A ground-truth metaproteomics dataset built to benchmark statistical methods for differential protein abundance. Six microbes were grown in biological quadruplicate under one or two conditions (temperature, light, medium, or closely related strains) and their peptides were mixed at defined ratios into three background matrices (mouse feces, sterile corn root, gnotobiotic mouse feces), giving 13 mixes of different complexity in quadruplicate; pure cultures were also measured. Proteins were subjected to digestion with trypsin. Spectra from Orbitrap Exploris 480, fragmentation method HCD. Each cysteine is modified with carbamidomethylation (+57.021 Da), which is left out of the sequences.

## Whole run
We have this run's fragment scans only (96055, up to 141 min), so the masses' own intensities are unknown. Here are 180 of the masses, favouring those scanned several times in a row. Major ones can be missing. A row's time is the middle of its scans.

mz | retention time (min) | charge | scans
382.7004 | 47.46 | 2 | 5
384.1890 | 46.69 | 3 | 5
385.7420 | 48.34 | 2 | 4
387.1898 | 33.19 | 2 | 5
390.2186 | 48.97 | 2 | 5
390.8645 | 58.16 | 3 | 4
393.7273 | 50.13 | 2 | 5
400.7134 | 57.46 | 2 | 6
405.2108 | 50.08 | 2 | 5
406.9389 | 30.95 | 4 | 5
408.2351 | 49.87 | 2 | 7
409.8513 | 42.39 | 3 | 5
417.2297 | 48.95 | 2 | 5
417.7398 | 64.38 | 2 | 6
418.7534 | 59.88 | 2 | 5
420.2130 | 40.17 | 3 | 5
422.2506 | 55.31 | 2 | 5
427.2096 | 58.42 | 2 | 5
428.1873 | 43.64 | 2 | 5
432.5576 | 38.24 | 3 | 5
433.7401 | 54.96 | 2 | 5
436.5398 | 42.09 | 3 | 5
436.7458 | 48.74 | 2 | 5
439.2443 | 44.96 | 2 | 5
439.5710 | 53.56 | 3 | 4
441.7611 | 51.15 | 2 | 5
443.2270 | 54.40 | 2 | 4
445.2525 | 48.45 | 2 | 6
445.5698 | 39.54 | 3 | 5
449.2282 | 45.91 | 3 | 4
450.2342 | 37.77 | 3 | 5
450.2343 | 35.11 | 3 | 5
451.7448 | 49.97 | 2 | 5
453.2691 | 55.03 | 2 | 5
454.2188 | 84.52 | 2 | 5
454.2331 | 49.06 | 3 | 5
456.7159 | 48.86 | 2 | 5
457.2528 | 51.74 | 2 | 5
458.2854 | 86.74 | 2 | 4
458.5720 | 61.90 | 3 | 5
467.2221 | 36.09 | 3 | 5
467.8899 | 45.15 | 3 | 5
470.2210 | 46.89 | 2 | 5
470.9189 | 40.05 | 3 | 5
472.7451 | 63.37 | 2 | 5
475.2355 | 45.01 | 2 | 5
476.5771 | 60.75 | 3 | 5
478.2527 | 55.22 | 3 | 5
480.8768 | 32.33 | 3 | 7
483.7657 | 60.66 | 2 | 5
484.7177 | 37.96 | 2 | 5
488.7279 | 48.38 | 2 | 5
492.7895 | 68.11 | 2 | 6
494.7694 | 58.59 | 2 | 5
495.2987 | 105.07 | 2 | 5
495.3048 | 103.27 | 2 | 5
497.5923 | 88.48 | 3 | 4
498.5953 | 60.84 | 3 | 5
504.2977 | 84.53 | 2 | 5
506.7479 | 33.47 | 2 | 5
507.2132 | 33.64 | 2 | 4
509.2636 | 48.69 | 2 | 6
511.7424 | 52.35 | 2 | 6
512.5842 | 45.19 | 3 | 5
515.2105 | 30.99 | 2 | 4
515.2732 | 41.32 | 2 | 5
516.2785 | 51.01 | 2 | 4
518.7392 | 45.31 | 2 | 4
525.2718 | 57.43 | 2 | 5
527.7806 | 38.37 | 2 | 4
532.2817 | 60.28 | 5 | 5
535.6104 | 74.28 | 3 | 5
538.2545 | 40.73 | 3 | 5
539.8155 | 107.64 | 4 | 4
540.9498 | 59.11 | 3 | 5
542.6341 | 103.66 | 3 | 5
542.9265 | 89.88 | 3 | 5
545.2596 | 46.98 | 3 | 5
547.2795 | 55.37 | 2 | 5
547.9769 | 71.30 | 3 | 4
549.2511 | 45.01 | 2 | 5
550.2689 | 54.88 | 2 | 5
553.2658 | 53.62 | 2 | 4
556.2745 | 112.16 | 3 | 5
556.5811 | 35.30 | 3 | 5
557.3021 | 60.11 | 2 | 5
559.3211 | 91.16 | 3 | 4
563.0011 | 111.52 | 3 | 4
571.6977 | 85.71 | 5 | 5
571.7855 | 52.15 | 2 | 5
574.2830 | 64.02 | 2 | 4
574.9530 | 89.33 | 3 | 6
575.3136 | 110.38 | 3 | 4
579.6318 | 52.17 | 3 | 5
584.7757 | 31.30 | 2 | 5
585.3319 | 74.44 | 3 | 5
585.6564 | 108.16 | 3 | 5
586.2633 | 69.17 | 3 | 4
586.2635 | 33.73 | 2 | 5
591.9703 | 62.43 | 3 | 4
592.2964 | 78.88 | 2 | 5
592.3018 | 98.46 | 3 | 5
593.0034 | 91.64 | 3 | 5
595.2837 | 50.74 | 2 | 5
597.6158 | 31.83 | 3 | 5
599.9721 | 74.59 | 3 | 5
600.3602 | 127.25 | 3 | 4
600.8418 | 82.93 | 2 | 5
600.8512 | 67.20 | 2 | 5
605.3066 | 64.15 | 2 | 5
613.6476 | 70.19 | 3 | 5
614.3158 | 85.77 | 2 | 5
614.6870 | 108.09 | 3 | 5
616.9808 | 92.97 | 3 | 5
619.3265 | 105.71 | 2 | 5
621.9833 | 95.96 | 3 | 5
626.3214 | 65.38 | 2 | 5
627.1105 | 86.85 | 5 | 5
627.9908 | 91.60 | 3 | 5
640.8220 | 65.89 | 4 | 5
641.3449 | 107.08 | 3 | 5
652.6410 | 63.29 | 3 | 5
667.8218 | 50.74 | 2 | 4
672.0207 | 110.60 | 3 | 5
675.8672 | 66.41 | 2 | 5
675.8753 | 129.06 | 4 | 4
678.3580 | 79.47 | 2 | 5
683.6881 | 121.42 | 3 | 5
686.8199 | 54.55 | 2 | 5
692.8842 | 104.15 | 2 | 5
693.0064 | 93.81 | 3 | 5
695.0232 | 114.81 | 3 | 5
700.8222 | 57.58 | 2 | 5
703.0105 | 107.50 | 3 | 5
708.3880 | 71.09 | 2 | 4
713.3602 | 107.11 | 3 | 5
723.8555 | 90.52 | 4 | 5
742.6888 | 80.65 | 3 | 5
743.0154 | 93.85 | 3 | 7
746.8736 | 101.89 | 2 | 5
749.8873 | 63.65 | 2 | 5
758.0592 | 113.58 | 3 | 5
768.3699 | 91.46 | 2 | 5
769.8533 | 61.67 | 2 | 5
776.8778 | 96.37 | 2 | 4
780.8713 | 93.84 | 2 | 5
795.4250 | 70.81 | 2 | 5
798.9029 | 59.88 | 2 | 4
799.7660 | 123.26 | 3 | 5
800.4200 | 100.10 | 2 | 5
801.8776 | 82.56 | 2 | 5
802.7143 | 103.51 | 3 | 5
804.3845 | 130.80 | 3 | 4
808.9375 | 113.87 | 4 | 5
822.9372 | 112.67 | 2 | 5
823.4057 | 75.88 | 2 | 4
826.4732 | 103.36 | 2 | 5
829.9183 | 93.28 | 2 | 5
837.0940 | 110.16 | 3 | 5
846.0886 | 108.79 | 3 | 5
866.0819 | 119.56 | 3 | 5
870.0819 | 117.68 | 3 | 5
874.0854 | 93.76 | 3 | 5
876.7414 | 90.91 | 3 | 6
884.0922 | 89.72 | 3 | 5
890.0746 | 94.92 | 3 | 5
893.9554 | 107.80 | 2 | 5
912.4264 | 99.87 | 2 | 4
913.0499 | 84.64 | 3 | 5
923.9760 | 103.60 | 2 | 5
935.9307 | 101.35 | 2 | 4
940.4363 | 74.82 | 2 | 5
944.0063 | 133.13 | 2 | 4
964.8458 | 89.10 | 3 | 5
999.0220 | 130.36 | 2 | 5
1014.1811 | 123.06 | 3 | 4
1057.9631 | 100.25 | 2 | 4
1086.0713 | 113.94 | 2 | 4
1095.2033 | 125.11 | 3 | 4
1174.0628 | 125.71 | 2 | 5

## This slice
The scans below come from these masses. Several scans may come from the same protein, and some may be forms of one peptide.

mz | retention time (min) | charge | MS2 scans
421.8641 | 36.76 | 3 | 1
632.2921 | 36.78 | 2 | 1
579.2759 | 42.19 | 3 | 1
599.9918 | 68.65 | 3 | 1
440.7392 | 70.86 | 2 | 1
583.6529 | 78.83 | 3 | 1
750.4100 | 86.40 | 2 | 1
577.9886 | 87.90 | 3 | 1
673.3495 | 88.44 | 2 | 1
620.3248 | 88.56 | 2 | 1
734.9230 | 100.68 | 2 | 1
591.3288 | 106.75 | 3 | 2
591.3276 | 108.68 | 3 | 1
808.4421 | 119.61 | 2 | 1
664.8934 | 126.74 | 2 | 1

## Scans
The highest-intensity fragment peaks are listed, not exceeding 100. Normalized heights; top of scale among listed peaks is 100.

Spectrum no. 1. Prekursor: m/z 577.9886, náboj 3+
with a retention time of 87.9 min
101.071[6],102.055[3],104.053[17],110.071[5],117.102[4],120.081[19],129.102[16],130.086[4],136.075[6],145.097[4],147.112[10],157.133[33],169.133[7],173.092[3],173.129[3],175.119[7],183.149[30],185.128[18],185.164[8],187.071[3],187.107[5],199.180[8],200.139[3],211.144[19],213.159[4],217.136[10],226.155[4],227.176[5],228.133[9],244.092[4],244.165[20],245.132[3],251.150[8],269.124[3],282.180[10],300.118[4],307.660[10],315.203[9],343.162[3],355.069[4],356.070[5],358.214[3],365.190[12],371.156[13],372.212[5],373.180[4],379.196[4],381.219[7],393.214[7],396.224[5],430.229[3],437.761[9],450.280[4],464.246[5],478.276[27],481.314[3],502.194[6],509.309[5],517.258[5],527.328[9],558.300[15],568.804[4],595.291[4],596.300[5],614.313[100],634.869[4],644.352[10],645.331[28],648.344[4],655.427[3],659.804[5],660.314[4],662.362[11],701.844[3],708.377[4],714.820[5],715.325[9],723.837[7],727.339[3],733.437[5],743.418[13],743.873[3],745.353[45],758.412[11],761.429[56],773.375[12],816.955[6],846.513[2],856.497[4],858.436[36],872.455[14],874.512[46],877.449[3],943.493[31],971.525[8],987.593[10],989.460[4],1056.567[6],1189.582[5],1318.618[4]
Interpretation: LHNIPSVIIMPSDAPK
Match confidence: almost certain, 99%
Lower-ranked matches: n/a
Marked peaks:
| m/z | ion |
|---|---|
| 104.053 | imm. M |
| 110.071 | imm. H |
| 129.102 | y1-H2O |
| 130.086 | y1-NH3 |
| 147.112 | y1 |
| 183.149 | internal IP-CO |
| 185.164 | internal VI-CO |
| 187.071 | internal DA |
| 187.107 | internal SV |
| 199.180 | internal II-CO |
| 200.139 | internal NI-CO |
| 211.144 | internal IP |
| 213.159 | internal VI |
| 217.136 | internal IM-CO |
| 226.155 | y2-H2O |
| 227.176 | internal II |
| 228.133 | internal NI |
| 244.165 | y2 |
| 245.132 | internal IM |
| 251.150 | b2 |
| 300.118 | internal PSD |
| 307.660 | y6²⁺ |
| 315.203 | y3 |
| 358.214 | internal IIM |
| 365.190 | b3 |
| 371.156 | internal PSDA |
| 372.212 | b7-H2O²⁺ |
| 373.180 | y7²⁺ |
| 381.219 | b7²⁺ |
| 430.229 | y4 |
| 437.761 | b8²⁺ |
| 450.280 | a4 |
| 478.276 | b4 |
| 517.258 | y5 |
| 558.300 | b5-NH3 |
| 596.300 | y6-H2O |
| 614.313 | y6 |
| 644.352 | b6-H2O |
| 645.331 | b6-NH3 |
| 662.362 | b6 |
| 727.339 | y7-H2O |
| 733.437 | a7 |
| 743.418 | b7-H2O |
| 745.353 | y7 |
| 761.429 | b7 |
| 846.513 | a8 |
| 856.497 | b8-H2O |
| 858.436 | y8 |
| 874.512 | b8 |
| 971.525 | y9 |
| 987.593 | b9 |

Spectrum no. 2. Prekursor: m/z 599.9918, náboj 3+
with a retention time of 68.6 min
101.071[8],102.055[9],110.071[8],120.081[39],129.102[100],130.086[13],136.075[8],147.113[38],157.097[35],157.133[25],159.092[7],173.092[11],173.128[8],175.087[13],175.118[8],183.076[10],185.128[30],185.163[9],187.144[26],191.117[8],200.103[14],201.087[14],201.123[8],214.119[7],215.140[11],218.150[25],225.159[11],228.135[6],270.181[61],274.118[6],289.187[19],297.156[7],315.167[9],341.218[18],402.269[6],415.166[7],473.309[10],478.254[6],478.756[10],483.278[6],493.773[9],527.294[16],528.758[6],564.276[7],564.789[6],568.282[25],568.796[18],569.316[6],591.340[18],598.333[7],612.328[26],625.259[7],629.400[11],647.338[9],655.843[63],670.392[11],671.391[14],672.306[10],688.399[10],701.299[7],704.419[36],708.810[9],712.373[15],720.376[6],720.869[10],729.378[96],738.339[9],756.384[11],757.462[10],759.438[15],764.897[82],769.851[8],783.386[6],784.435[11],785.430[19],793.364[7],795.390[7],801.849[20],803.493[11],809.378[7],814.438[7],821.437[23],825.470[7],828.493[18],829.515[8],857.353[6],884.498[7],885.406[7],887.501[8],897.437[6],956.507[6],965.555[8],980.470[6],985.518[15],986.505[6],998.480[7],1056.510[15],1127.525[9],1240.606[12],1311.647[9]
Interpretation: GVIAFSSGNHAQGVALAAK
Match confidence: almost certain, 99%
Lower-ranked matches: n/a
Marked peaks:
| m/z | ion |
|---|---|
| 101.071 | imm. Q |
| 110.071 | imm. H |
| 120.081 | imm. F |
| 129.102 | a2 |
| 130.086 | y1-NH3 |
| 147.113 | y1 |
| 157.097 | b2 |
| 157.133 | internal IA-CO |
| 185.128 | internal IA |
| 200.103 | internal AQ |
| 201.123 | y2-NH3 |
| 218.150 | y2 |
| 228.135 | internal GVA |
| 270.181 | b3 |
| 289.187 | y3 |
| 341.218 | b4 |
| 402.269 | y4 |
| 473.309 | y5 |
| 483.278 | y10²⁺ |
| 612.328 | y13²⁺ |
| 629.400 | y7 |
| 655.843 | y14²⁺ |
| 720.376 | y15-H2O²⁺ |
| 720.869 | y15-NH3²⁺ |
| 729.378 | y15²⁺ |
| 756.384 | y16-NH3²⁺ |
| 757.462 | y8 |
| 764.897 | y16²⁺ |
| 821.437 | y17²⁺ |
| 828.493 | y9 |
| 965.555 | y10 |
Likely co-fragmented peptide: AEIKDPENTVILETTK (3+), giving b2 201.087, y4 478.254, y6 704.419, b7 783.386, b9 998.480

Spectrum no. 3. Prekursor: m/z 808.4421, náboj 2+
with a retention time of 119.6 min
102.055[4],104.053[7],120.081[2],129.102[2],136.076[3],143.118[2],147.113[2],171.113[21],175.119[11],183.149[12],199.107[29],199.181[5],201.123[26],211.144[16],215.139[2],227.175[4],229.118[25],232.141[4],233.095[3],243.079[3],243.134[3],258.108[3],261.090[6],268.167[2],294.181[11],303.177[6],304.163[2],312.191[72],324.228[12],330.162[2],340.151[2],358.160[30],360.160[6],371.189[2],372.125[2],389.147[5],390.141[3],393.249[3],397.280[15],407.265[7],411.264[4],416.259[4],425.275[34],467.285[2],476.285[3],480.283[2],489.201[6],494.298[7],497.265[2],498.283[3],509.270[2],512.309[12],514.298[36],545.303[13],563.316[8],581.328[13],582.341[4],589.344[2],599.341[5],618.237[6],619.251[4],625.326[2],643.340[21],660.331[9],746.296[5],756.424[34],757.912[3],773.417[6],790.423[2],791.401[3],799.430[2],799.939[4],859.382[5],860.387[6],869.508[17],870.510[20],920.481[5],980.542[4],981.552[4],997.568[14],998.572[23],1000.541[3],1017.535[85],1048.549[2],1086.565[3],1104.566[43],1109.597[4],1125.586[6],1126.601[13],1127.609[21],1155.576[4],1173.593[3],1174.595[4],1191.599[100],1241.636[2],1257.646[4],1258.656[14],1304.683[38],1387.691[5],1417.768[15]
Interpretation: TPLLSSPFLDEIAGR
Match confidence: almost certain, 99%
Lower-ranked matches: n/a
Marked peaks:
| m/z | ion |
|---|---|
| 102.055 | imm. E |
| 120.081 | imm. F |
| 171.113 | a2 |
| 175.119 | y1 |
| 183.149 | internal PL-CO |
| 199.107 | b2 |
| 199.181 | internal LL-CO |
| 201.123 | internal LS |
| 211.144 | internal PL |
| 215.139 | internal EI-CO |
| 227.175 | internal LL |
| 232.141 | y2 |
| 243.134 | internal EI |
| 294.181 | b3-H2O |
| 303.177 | y3 |
| 312.191 | b3 |
| 324.228 | internal PLL |
| 371.189 | internal EIAG |
| 397.280 | a4 |
| 407.265 | b4-H2O |
| 416.259 | y4 |
| 425.275 | b4 |
| 494.298 | b5-H2O |
| 509.270 | y9²⁺ |
| 512.309 | b5 |
| 545.303 | y5 |
| 581.328 | b6-H2O |
| 599.341 | b6 |
| 660.331 | y6 |
| 757.912 | y14²⁺ |
| 773.417 | y7 |
| 799.430 | prec-H2O²⁺ |
| 799.939 | prec-H2O²⁺ M+1 |
| 920.481 | y8 |
| 1017.535 | y9 |
| 1086.565 | y10-H2O |
| 1104.566 | y10 |
| 1173.593 | y11-H2O |
| 1174.595 | y11-H2O M+1 |
| 1191.599 | y11 |
| 1304.683 | y12 |
| 1417.768 | y13 |
Likely co-fragmented peptide: DLEMEQIIEPLER (2+), giving b2 229.118, y2 304.163, b3 358.160, b4 489.201, y4 514.298, y5 643.340, b6 746.296, y6 756.424, b7 859.382, y7 869.508, y8 997.568, y10 1257.646

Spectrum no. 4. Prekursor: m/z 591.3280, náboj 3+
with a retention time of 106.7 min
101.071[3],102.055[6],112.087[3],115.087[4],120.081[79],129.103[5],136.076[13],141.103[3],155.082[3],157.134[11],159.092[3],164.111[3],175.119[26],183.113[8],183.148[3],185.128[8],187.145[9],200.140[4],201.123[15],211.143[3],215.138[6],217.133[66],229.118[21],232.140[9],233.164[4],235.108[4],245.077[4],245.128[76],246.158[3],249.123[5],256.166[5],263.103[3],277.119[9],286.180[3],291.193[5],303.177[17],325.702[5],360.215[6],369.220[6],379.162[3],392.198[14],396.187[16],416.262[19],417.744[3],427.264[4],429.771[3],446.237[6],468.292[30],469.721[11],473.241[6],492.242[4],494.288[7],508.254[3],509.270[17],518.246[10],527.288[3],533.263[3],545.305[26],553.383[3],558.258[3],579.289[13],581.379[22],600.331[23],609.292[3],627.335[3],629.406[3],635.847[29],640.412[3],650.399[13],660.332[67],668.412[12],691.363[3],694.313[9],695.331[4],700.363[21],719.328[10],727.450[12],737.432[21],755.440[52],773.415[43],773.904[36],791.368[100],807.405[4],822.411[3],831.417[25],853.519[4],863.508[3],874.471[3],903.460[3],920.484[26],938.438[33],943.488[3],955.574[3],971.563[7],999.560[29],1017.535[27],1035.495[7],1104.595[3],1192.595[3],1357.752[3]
Relative to scan 3, the neutral mass is about 156.09 Da heavier. The peaks in common include that scan's y3, y4, y5, y6, y7, y8, y9 and y9²⁺. Moved by the same mass: scan 3's b3 to 468.292 (b4 here), b4 to 581.379 (b5 here), b5 to 668.412 (b6 here), b6 to 755.440 (b7 here).
Interpretation: RTPLLSSPFLDEIAGR
Match confidence: almost certain, 99%
Lower-ranked matches: n/a
Marked peaks:
| m/z | ion |
|---|---|
| 102.055 | imm. E |
| 112.087 | imm. R-NH3 |
| 120.081 | imm. F |
| 157.134 | internal IA-CO |
| 175.119 | y1 |
| 183.113 | internal LS-H2O |
| 183.148 | internal PL-CO |
| 185.128 | internal IA |
| 201.123 | internal LS |
| 211.143 | internal PL |
| 229.118 | internal LD |
| 232.140 | y2 |
| 245.077 | internal DE |
| 291.193 | b5²⁺ |
| 303.177 | y3 |
| 325.702 | b6-H2O²⁺ |
| 369.220 | b7-H2O²⁺ |
| 416.262 | y4 |
| 417.744 | b8-H2O²⁺ |
| 468.292 | b4 |
| 473.241 | internal PFLD |
| 509.270 | y9²⁺ |
| 545.305 | y5 |
| 553.383 | a5 |
| 581.379 | b5 |
| 640.412 | a6 |
| 650.399 | b6-H2O |
| 660.332 | y6 |
| 668.412 | b6 |
| 727.450 | a7 |
| 737.432 | b7-H2O |
| 755.440 | b7 |
| 773.415 | y7 |
| 903.460 | y8-NH3 |
| 920.484 | y8 |
| 971.563 | a9 |
| 999.560 | b9 |
| 1017.535 | y9 |
Likely co-fragmented peptide: FPFPDAFADR (2+), giving b2 245.128, b3 392.198, y4 508.254, y5 579.289, y6 694.313, y7 791.368, y8 938.438, y9 1035.495

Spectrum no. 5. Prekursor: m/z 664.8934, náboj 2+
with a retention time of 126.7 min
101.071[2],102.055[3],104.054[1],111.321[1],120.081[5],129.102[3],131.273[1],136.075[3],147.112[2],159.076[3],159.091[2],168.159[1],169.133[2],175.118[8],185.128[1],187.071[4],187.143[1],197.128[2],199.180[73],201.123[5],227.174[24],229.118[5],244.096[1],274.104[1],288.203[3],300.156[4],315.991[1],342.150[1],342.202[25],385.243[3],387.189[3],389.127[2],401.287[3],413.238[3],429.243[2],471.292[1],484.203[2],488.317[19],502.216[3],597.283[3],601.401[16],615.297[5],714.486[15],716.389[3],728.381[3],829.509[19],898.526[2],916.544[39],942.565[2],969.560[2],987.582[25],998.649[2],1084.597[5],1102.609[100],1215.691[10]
Interpretation: LLDASDLISLLR
Match confidence: almost certain, 99%
Lower-ranked matches: n/a
Marked peaks:
| m/z | ion |
|---|---|
| 159.076 | internal AS |
| 175.118 | y1 |
| 187.071 | internal DA |
| 199.180 | a2 |
| 201.123 | internal IS |
| 227.174 | b2 |
| 229.118 | internal LD |
| 274.104 | internal DAS |
| 288.203 | y2 |
| 300.156 | internal LDA |
| 342.202 | b3 |
| 385.243 | a4 |
| 387.189 | internal LDAS |
| 389.127 | internal DASD |
| 401.287 | y3 |
| 413.238 | b4 |
| 471.292 | y4-NH3 |
| 488.317 | y4 |
| 597.283 | b6-H2O |
| 601.401 | y5 |
| 615.297 | b6 |
| 714.486 | y6 |
| 728.381 | b7 |
| 829.509 | y7 |
| 898.526 | y8-H2O |
| 916.544 | y8 |
| 987.582 | y9 |
| 1084.597 | y10-H2O |
| 1102.609 | y10 |
| 1215.691 | y11 |

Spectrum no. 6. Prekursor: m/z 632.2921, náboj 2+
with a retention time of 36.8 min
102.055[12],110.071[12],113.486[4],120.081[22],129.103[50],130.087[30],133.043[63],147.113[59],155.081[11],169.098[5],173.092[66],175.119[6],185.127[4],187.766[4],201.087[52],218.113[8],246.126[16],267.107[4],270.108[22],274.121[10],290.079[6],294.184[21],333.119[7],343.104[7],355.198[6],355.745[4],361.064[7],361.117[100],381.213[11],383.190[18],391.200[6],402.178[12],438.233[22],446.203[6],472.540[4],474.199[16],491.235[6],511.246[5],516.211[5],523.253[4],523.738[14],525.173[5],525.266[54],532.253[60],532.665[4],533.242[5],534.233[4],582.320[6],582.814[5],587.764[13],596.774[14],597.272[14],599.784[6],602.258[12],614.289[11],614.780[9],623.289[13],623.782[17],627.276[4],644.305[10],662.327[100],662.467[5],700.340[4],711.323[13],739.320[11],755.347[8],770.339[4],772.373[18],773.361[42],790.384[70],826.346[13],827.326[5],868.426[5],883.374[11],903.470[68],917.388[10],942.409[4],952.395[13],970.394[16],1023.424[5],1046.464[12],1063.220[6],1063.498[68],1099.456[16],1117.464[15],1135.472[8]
Interpretation: AECLQHSGSFK
Match confidence: almost certain, 99%
Lower-ranked matches: n/a
Marked peaks:
| m/z | ion |
|---|---|
| 102.055 | imm. E |
| 110.071 | imm. H |
| 120.081 | imm. F |
| 129.103 | y1-H2O |
| 130.087 | y1-NH3 |
| 133.043 | imm. C(cam) |
| 147.113 | y1 |
| 173.092 | a2 |
| 201.087 | b2 |
| 246.126 | internal CL-CO |
| 274.121 | internal CL |
| 290.079 | internal EC |
| 294.184 | y2 |
| 333.119 | a3 |
| 343.104 | b3-H2O |
| 361.117 | b3 |
| 381.213 | y3 |
| 402.178 | internal CLQ |
| 438.233 | y4 |
| 446.203 | a4 |
| 474.199 | b4 |
| 523.253 | y9-H2O²⁺ |
| 523.738 | y9-NH3²⁺ |
| 525.266 | y5 |
| 532.253 | y9²⁺ |
| 587.764 | y10-H2O²⁺ |
| 596.774 | y10²⁺ |
| 597.272 | y10²⁺ M+1 |
| 602.258 | b5 |
| 623.289 | prec-H2O²⁺ |
| 623.782 | prec-NH3²⁺ |
| 644.305 | y6-H2O |
| 662.327 | y6 |
| 711.323 | a6 |
| 739.320 | b6 |
| 772.373 | y7-H2O |
| 773.361 | y7-NH3 |
| 790.384 | y7 |
| 826.346 | b7 |
| 883.374 | b8 |
| 903.470 | y8 |
| 942.409 | a9 |
| 952.395 | b9-H2O |
| 970.394 | b9 |
| 1046.464 | y9-NH3 |
| 1063.498 | y9 |
| 1099.456 | b10-H2O |
| 1117.464 | b10 |

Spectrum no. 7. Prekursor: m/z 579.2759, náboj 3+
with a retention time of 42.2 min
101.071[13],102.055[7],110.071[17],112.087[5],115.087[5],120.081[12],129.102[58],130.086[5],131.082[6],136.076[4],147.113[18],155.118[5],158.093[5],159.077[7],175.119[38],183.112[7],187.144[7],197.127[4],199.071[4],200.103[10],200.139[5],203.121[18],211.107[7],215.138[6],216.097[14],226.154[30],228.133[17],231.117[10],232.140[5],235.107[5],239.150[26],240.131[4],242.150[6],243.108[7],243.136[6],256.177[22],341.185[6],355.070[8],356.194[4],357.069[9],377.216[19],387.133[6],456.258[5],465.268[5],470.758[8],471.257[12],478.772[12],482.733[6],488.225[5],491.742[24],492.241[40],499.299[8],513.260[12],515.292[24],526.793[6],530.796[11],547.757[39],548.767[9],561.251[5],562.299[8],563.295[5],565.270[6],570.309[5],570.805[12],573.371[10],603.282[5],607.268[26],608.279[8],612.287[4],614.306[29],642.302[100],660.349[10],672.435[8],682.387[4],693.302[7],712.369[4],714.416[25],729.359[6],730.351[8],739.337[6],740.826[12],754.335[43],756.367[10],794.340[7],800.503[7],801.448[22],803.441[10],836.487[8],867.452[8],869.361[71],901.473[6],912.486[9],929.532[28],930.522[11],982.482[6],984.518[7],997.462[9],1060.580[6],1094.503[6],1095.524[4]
Interpretation: VRPCEPKDFDDTTR
Match confidence: almost certain, 99%
Lower-ranked matches: n/a
Marked peaks:
| m/z | ion |
|---|---|
| 102.055 | imm. E |
| 112.087 | imm. R-NH3 |
| 120.081 | b2-NH3²⁺ |
| 158.093 | y1-NH3 |
| 175.119 | y1 |
| 226.154 | internal PK |
| 239.150 | b2-NH3 |
| 256.177 | b2 |
| 377.216 | y3 |
| 387.133 | internal PCE |
| 482.733 | b8-H2O²⁺ |
| 491.742 | b8²⁺ |
| 492.241 | y4 |
| 513.260 | b4 |
| 547.757 | y9²⁺ |
| 565.270 | b9²⁺ |
| 603.282 | y10-H2O²⁺ |
| 607.268 | y5 |
| 612.287 | y10²⁺ |
| 614.306 | a5 |
| 642.302 | b5 |
| 740.826 | y12²⁺ |
| 754.335 | y6 |
| 867.452 | b7 |
| 869.361 | y7 |
| 982.482 | b8 |
| 997.462 | y8 |
| 1094.503 | y9 |

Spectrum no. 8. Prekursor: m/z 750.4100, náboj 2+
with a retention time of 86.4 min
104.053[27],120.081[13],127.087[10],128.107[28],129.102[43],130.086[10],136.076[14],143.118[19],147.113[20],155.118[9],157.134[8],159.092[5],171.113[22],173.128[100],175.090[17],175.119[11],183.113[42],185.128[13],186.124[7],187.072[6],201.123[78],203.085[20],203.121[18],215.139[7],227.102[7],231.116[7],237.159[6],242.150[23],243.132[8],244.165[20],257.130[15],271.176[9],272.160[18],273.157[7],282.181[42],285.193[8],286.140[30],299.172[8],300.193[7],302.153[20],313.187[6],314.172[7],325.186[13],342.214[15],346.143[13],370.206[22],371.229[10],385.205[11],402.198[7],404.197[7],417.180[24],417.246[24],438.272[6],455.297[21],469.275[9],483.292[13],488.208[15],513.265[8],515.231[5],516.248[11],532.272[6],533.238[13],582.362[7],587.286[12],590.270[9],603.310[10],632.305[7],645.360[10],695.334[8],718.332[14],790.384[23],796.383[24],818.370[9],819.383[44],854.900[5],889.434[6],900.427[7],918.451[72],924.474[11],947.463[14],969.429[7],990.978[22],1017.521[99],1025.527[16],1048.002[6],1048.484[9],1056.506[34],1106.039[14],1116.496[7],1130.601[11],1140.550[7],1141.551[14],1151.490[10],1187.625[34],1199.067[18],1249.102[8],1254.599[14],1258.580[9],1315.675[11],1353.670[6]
Interpretation: LAGAGIVVTDDEALR
Match confidence: almost certain, 99%
Lower-ranked matches: n/a
Marked peaks:
| m/z | ion |
|---|---|
| 157.134 | a2 |
| 175.119 | y1 |
| 185.128 | b2 |
| 242.150 | b3 |
| 271.176 | y2-NH3 |
| 285.193 | a4 |
| 299.172 | internal GAGI |
| 313.187 | b4 |
| 314.172 | internal EAL |
| 342.214 | y3-NH3 |
| 370.206 | b5 |
| 455.297 | a6 |
| 483.292 | b6 |
| 582.362 | b7 |
| 603.310 | y5 |
| 718.332 | y6 |
| 819.383 | y7 |
| 918.451 | y8 |
| 1017.521 | y9 |
| 1130.601 | y10 |
| 1187.625 | y11 |
| 1315.675 | y13 |
Likely co-fragmented peptide: VTVAMVDAVMSGKEPEVNDTKTYDNGVK (4+), giving y1 147.113, b2 201.123, b3 300.193, b4 371.229, y4 417.246, y5 532.272, y6 695.334, y7 796.383, y8 924.474, y9 1025.527, y10 1140.550, y11 1254.599, y12 1353.670

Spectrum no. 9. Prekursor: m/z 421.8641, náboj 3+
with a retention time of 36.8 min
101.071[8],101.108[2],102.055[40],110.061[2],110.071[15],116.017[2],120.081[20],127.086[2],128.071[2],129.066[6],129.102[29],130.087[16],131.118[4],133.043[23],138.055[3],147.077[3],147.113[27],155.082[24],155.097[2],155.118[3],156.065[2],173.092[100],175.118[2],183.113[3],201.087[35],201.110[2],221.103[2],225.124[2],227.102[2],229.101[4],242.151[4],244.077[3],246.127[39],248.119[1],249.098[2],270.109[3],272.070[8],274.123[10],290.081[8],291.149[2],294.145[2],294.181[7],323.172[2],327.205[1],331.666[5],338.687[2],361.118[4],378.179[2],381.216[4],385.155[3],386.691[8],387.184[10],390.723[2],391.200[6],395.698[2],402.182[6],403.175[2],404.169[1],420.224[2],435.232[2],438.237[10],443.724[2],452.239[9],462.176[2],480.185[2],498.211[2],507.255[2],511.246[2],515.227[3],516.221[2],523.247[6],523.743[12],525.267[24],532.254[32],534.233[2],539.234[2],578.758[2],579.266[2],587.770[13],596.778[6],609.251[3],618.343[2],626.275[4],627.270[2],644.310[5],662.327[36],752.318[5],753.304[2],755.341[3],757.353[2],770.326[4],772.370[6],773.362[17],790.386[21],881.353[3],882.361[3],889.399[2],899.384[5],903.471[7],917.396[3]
Same neutral mass as scan 6, at another charge and at about the same time. The peaks in common include that scan's y3, y4, y5, y6, y7, y8, y9²⁺ and y10²⁺.
Interpretation: AECLQHSGSFK
Match confidence: almost certain, 99%
Lower-ranked matches: n/a
Marked peaks:
| m/z | ion |
|---|---|
| 101.071 | imm. Q |
| 101.108 | imm. K |
| 102.055 | imm. E |
| 110.071 | imm. H |
| 120.081 | imm. F |
| 129.102 | y1-H2O |
| 130.087 | y1-NH3 |
| 133.043 | imm. C(cam) |
| 147.113 | y1 |
| 173.092 | a2 |
| 201.087 | b2 |
| 242.151 | internal LQ |
| 246.127 | internal CL-CO |
| 272.070 | internal EC-H2O |
| 274.123 | internal CL |
| 290.081 | internal EC |
| 294.181 | y2 |
| 331.666 | y6²⁺ |
| 361.118 | b3 |
| 381.216 | y3 |
| 386.691 | y7-H2O²⁺ |
| 387.184 | y7-NH3²⁺ |
| 395.698 | y7²⁺ |
| 402.182 | internal CLQ |
| 420.224 | y4-H2O |
| 438.237 | y4 |
| 443.724 | y8-NH3²⁺ |
| 452.239 | y8²⁺ |
| 507.255 | y5-H2O |
| 523.247 | y9-H2O²⁺ |
| 523.743 | y9-NH3²⁺ |
| 525.267 | y5 |
| 532.254 | y9²⁺ |
| 587.770 | y10-H2O²⁺ |
| 596.778 | y10²⁺ |
| 644.310 | y6-H2O |
| 662.327 | y6 |
| 772.370 | y7-H2O |
| 773.362 | y7-NH3 |
| 790.386 | y7 |
| 903.471 | y8 |

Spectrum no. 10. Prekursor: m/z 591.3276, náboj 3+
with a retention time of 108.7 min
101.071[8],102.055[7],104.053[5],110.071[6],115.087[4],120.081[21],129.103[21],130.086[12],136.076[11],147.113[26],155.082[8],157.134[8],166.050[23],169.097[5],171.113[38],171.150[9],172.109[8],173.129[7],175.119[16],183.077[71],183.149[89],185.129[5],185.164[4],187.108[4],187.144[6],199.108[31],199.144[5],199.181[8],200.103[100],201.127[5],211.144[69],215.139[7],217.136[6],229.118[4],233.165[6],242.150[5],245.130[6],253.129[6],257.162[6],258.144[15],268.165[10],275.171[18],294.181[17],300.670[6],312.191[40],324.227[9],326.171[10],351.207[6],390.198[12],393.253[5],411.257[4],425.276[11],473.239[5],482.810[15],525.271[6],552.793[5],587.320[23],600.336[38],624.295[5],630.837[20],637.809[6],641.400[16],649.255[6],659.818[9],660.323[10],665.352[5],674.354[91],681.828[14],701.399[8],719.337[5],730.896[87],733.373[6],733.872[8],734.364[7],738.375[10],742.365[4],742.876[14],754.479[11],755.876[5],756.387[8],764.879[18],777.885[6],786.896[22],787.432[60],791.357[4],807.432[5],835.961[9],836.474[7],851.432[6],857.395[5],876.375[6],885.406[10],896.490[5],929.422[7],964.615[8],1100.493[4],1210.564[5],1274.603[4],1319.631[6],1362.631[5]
Relative to scan 3, the neutral mass is about 156.09 Da heavier. Shared peaks include scan 3's b2, b3, b4 and y1. Shifted by that mass, divided by the ion's charge: scan 3's y5 to 701.399 (y6 here), y9²⁺ to 587.320 (y10²⁺ here), y14²⁺ to 835.961 (y15²⁺ here).
Interpretation: TPLLSSPFLDEIAGRR
Match confidence: almost certain, 99%
Lower-ranked matches: n/a
Marked peaks:
| m/z | ion |
|---|---|
| 102.055 | imm. E |
| 120.081 | imm. F |
| 171.113 | a2 |
| 175.119 | y1 |
| 199.108 | b2 |
| 242.150 | internal IAG |
| 294.181 | b3-H2O |
| 312.191 | b3 |
| 324.227 | internal PLL |
| 351.207 | y6²⁺ |
| 411.257 | internal PLLS |
| 425.276 | b4 |
| 473.239 | internal PFLD |
| 587.320 | y10²⁺ |
| 630.837 | y11²⁺ |
| 665.352 | y12-H2O²⁺ |
| 674.354 | y12²⁺ |
| 701.399 | y6 |
| 730.896 | y13²⁺ |
| 787.432 | y14²⁺ |
| 835.961 | y15²⁺ |

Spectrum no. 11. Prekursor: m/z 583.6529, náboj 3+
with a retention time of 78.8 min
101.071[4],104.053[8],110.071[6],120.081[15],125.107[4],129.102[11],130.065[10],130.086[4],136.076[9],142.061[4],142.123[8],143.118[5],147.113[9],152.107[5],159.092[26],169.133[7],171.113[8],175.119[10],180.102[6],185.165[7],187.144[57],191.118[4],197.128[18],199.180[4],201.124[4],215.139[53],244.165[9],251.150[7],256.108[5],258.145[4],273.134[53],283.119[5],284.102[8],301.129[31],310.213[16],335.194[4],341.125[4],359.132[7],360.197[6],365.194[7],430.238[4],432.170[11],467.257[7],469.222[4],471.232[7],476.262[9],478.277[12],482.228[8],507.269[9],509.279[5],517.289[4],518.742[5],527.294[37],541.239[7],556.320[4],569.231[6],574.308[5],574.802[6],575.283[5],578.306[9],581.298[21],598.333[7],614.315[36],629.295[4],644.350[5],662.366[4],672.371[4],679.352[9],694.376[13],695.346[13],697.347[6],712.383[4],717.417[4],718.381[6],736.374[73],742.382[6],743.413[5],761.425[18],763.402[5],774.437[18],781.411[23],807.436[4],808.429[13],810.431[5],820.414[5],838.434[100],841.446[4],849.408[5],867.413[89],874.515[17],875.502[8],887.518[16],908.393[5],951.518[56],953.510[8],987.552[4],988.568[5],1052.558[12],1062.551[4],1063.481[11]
Interpretation: LHNIPSVIIM[Oxidation]PSDAPK via the M+1 peak
Match confidence: highly likely, 90%
Lower-ranked matches: n/a
Marked peaks:
| m/z | ion |
|---|---|
| 104.053 | imm. M |
| 110.071 | imm. H |
| 129.102 | y1-H2O |
| 130.086 | y1-NH3 |
| 147.113 | y1 |
| 244.165 | y2 |
| 251.150 | b2 |
| 365.194 | b3 |
| 478.277 | b4 |
| 578.306 | y11-H2O²⁺ |
| 614.315 | y6 |
| 644.350 | b6-H2O |
| 662.366 | b6 |
| 761.425 | b7 |
| 810.431 | y8-CH4SO |
| 874.515 | b8 |

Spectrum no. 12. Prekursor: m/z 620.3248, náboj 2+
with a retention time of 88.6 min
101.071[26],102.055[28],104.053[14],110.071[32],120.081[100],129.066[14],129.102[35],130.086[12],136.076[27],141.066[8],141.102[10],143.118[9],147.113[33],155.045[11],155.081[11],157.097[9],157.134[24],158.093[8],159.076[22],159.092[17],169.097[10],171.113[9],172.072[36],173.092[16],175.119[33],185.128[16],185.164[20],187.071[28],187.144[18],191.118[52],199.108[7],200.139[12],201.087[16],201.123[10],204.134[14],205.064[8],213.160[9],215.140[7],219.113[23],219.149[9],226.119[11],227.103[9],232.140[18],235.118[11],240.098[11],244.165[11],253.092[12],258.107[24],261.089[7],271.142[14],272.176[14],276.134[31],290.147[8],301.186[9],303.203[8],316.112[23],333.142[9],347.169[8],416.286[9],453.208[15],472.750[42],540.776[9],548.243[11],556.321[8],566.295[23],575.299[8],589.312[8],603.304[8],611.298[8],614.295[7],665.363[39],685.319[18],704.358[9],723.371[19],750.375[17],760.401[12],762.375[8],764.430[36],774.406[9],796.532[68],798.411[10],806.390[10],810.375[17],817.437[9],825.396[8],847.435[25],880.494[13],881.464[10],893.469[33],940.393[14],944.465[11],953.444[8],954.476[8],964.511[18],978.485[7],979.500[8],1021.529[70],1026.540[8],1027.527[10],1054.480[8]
Interpretation: AFGAEVVLYDR
Match confidence: almost certain, 99%
Lower-ranked matches: n/a
Marked peaks:
| m/z | ion |
|---|---|
| 102.055 | imm. E |
| 120.081 | imm. F |
| 136.076 | imm. Y |
| 158.093 | y1-NH3 |
| 175.119 | y1 |
| 191.118 | a2 |
| 219.113 | b2 |
| 240.098 | internal GAE-H2O |
| 258.107 | internal GAE |
| 276.134 | b3 |
| 290.147 | y2 |
| 347.169 | b4 |
| 453.208 | y3 |
| 566.295 | y4 |
| 665.363 | y5 |
| 764.430 | y6 |
| 893.469 | y7 |
| 964.511 | y8 |
| 1021.529 | y9 |

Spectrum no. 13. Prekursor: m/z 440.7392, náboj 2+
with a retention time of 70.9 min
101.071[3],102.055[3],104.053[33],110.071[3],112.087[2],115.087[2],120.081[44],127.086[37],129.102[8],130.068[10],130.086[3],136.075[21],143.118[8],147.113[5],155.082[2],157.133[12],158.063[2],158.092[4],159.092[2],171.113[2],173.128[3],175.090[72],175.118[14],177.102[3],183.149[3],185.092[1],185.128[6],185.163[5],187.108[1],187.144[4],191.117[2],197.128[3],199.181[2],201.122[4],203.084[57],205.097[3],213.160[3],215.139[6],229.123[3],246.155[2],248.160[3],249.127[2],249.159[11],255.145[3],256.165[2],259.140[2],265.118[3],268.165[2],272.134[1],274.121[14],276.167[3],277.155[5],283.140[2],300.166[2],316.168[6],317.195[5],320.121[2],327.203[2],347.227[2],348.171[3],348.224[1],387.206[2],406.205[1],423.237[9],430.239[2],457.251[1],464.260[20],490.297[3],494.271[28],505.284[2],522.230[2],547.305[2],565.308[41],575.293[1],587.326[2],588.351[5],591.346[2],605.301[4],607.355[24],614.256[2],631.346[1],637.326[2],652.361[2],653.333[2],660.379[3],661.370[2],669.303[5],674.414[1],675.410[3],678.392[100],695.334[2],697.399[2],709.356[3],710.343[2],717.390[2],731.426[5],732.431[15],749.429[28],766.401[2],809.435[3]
Interpretation: AMALAFTR
Match confidence: almost certain, 98%
Lower-ranked matches: n/a
Marked peaks:
| m/z | ion |
|---|---|
| 104.053 | imm. M |
| 112.087 | imm. R-NH3 |
| 120.081 | imm. F |
| 157.133 | internal AL-CO |
| 158.092 | y1-NH3 |
| 175.090 | a2 |
| 175.118 | y1 |
| 185.128 | internal AL |
| 203.084 | b2 |
| 256.165 | internal ALA |
| 259.140 | y2-NH3 |
| 274.121 | b3 |
| 276.167 | y2 |
| 316.168 | internal MAL |
| 387.206 | b4 |
| 406.205 | y3-NH3 |
| 423.237 | y3 |
| 494.271 | y4 |
| 605.301 | b6 |
| 607.355 | y5 |
| 660.379 | y6-H2O |
| 661.370 | y6-NH3 |
| 678.392 | y6 |
| 809.435 | y7 |

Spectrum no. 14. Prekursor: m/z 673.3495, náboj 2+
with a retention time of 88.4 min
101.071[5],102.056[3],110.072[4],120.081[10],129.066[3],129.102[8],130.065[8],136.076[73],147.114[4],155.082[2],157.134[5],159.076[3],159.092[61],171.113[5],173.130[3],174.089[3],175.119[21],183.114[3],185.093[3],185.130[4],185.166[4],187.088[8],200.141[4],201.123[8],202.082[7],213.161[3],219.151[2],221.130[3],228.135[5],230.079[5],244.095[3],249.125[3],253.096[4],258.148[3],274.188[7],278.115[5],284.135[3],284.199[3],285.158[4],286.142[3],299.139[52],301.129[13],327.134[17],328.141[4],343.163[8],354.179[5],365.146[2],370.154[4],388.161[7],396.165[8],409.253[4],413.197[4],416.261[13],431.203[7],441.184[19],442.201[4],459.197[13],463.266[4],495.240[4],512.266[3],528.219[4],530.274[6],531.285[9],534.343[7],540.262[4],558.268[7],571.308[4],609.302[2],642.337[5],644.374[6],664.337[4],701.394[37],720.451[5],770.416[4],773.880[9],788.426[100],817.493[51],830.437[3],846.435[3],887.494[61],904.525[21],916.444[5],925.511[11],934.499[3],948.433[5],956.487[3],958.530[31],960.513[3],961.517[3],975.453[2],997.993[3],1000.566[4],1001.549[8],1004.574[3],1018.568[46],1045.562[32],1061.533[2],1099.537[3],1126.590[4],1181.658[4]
Interpretation: GGWSAVSGLDAAVR
Match confidence: almost certain, 99%
Lower-ranked matches: n/a
Marked peaks:
| m/z | ion |
|---|---|
| 159.076 | internal SA |
| 159.092 | imm. W |
| 171.113 | internal AV |
| 175.119 | y1 |
| 274.188 | y2 |
| 286.142 | internal GLD |
| 301.129 | b3 |
| 370.154 | b4-H2O |
| 388.161 | b4 |
| 416.261 | y4 |
| 431.203 | a5 |
| 441.184 | b5-H2O |
| 459.197 | b5 |
| 530.274 | a6 |
| 531.285 | y5 |
| 558.268 | b6 |
| 644.374 | y6 |
| 664.337 | prec-H2O²⁺ |
| 701.394 | y7 |
| 770.416 | y8-H2O |
| 788.426 | y8 |
| 887.494 | y9 |
| 958.530 | y10 |
| 1045.562 | y11 |

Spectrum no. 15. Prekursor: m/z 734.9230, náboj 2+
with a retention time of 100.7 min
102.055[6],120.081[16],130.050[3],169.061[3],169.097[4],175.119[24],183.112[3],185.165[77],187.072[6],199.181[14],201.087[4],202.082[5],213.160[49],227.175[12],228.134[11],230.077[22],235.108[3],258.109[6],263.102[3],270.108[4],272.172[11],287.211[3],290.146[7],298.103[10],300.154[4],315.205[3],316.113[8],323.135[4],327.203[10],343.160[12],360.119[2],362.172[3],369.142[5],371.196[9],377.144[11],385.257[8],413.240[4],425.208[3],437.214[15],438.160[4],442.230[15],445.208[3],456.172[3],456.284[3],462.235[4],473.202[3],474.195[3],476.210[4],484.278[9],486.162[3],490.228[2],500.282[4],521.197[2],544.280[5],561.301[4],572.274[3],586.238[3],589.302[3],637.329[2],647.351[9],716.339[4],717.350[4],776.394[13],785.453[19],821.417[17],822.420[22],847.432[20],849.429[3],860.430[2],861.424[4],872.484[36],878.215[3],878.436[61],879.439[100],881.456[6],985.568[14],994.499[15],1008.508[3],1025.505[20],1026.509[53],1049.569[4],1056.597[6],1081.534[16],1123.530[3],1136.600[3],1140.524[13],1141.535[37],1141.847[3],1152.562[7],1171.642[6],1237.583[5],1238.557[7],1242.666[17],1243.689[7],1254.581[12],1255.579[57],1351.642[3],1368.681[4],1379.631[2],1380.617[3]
Interpretation: ILADAISPVATELR
Match confidence: highly likely, 90%
Lower-ranked matches: n/a
Marked peaks:
| m/z | ion |
|---|---|
| 102.055 | imm. E |
| 175.119 | y1 |
| 199.181 | a2 |
| 227.175 | b2 |
| 413.240 | b4 |
| 456.284 | a5 |
| 484.278 | b5 |
| 500.282 | y4-H2O |
| 785.453 | y7 |
| 872.484 | y8 |
| 985.568 | y9 |
| 1056.597 | y10 |
| 1171.642 | y11 |
| 1242.666 | y12 |
Likely co-fragmented peptide: VLNDFGSPSIFDR (2+), giving b2 213.160, y2 290.146, b3 327.203, y3 437.214, b4 442.230, b5 589.302, y5 637.329, y7 821.417, y8 878.436, y9 1025.505, y11 1254.581

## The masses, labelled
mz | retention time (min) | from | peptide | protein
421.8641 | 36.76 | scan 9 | AECLQHSGSFK | tdcB1
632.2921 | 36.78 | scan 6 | AECLQHSGSFK | tdcB1
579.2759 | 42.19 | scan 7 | VRPCEPKDFDDTTR | tdcB1
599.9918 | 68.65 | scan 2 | GVIAFSSGNHAQGVALAAK | tdcB1
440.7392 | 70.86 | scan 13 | AMALAFTR | tdcB1
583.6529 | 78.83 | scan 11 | LHNIPSVIIM[Oxidation]PSDAPK via the M+1 peak | tdcB1
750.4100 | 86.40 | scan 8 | LAGAGIVVTDDEALR | tdcB1
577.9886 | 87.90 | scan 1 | LHNIPSVIIMPSDAPK | tdcB1
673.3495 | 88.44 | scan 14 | GGWSAVSGLDAAVR | tdcB1
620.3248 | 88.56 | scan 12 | AFGAEVVLYDR | tdcB1
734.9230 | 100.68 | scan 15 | ILADAISPVATELR | Flagellin related protein (Q1MLG1)
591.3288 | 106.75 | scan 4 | RTPLLSSPFLDEIAGR | tdcB1
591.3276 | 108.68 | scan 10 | TPLLSSPFLDEIAGRR | tdcB1
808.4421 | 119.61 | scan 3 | TPLLSSPFLDEIAGR | tdcB1
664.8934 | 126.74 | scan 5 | LLDASDLISLLR | Flagellin related protein (Q1MLG1)

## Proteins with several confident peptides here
- Scans 1, 2, 3, 4, 6, 7, 8, 9, 10, 11, 12, 13 and 14: 11 peptides of Threonine dehydratase catabolic (tdcB1, Q1MBZ1, Rhizobium johnstonii). These scans cover residues 20-36, 41-51, 54-67, 70-104, 112-122, 202-215 and 252-274 of its 324 residues.
- Scans 5 and 15: 2 peptides of Flagellin related protein (RL0698, Q1MLG1, Rhizobium johnstonii). These scans cover residues 13-38 of its 147 residues.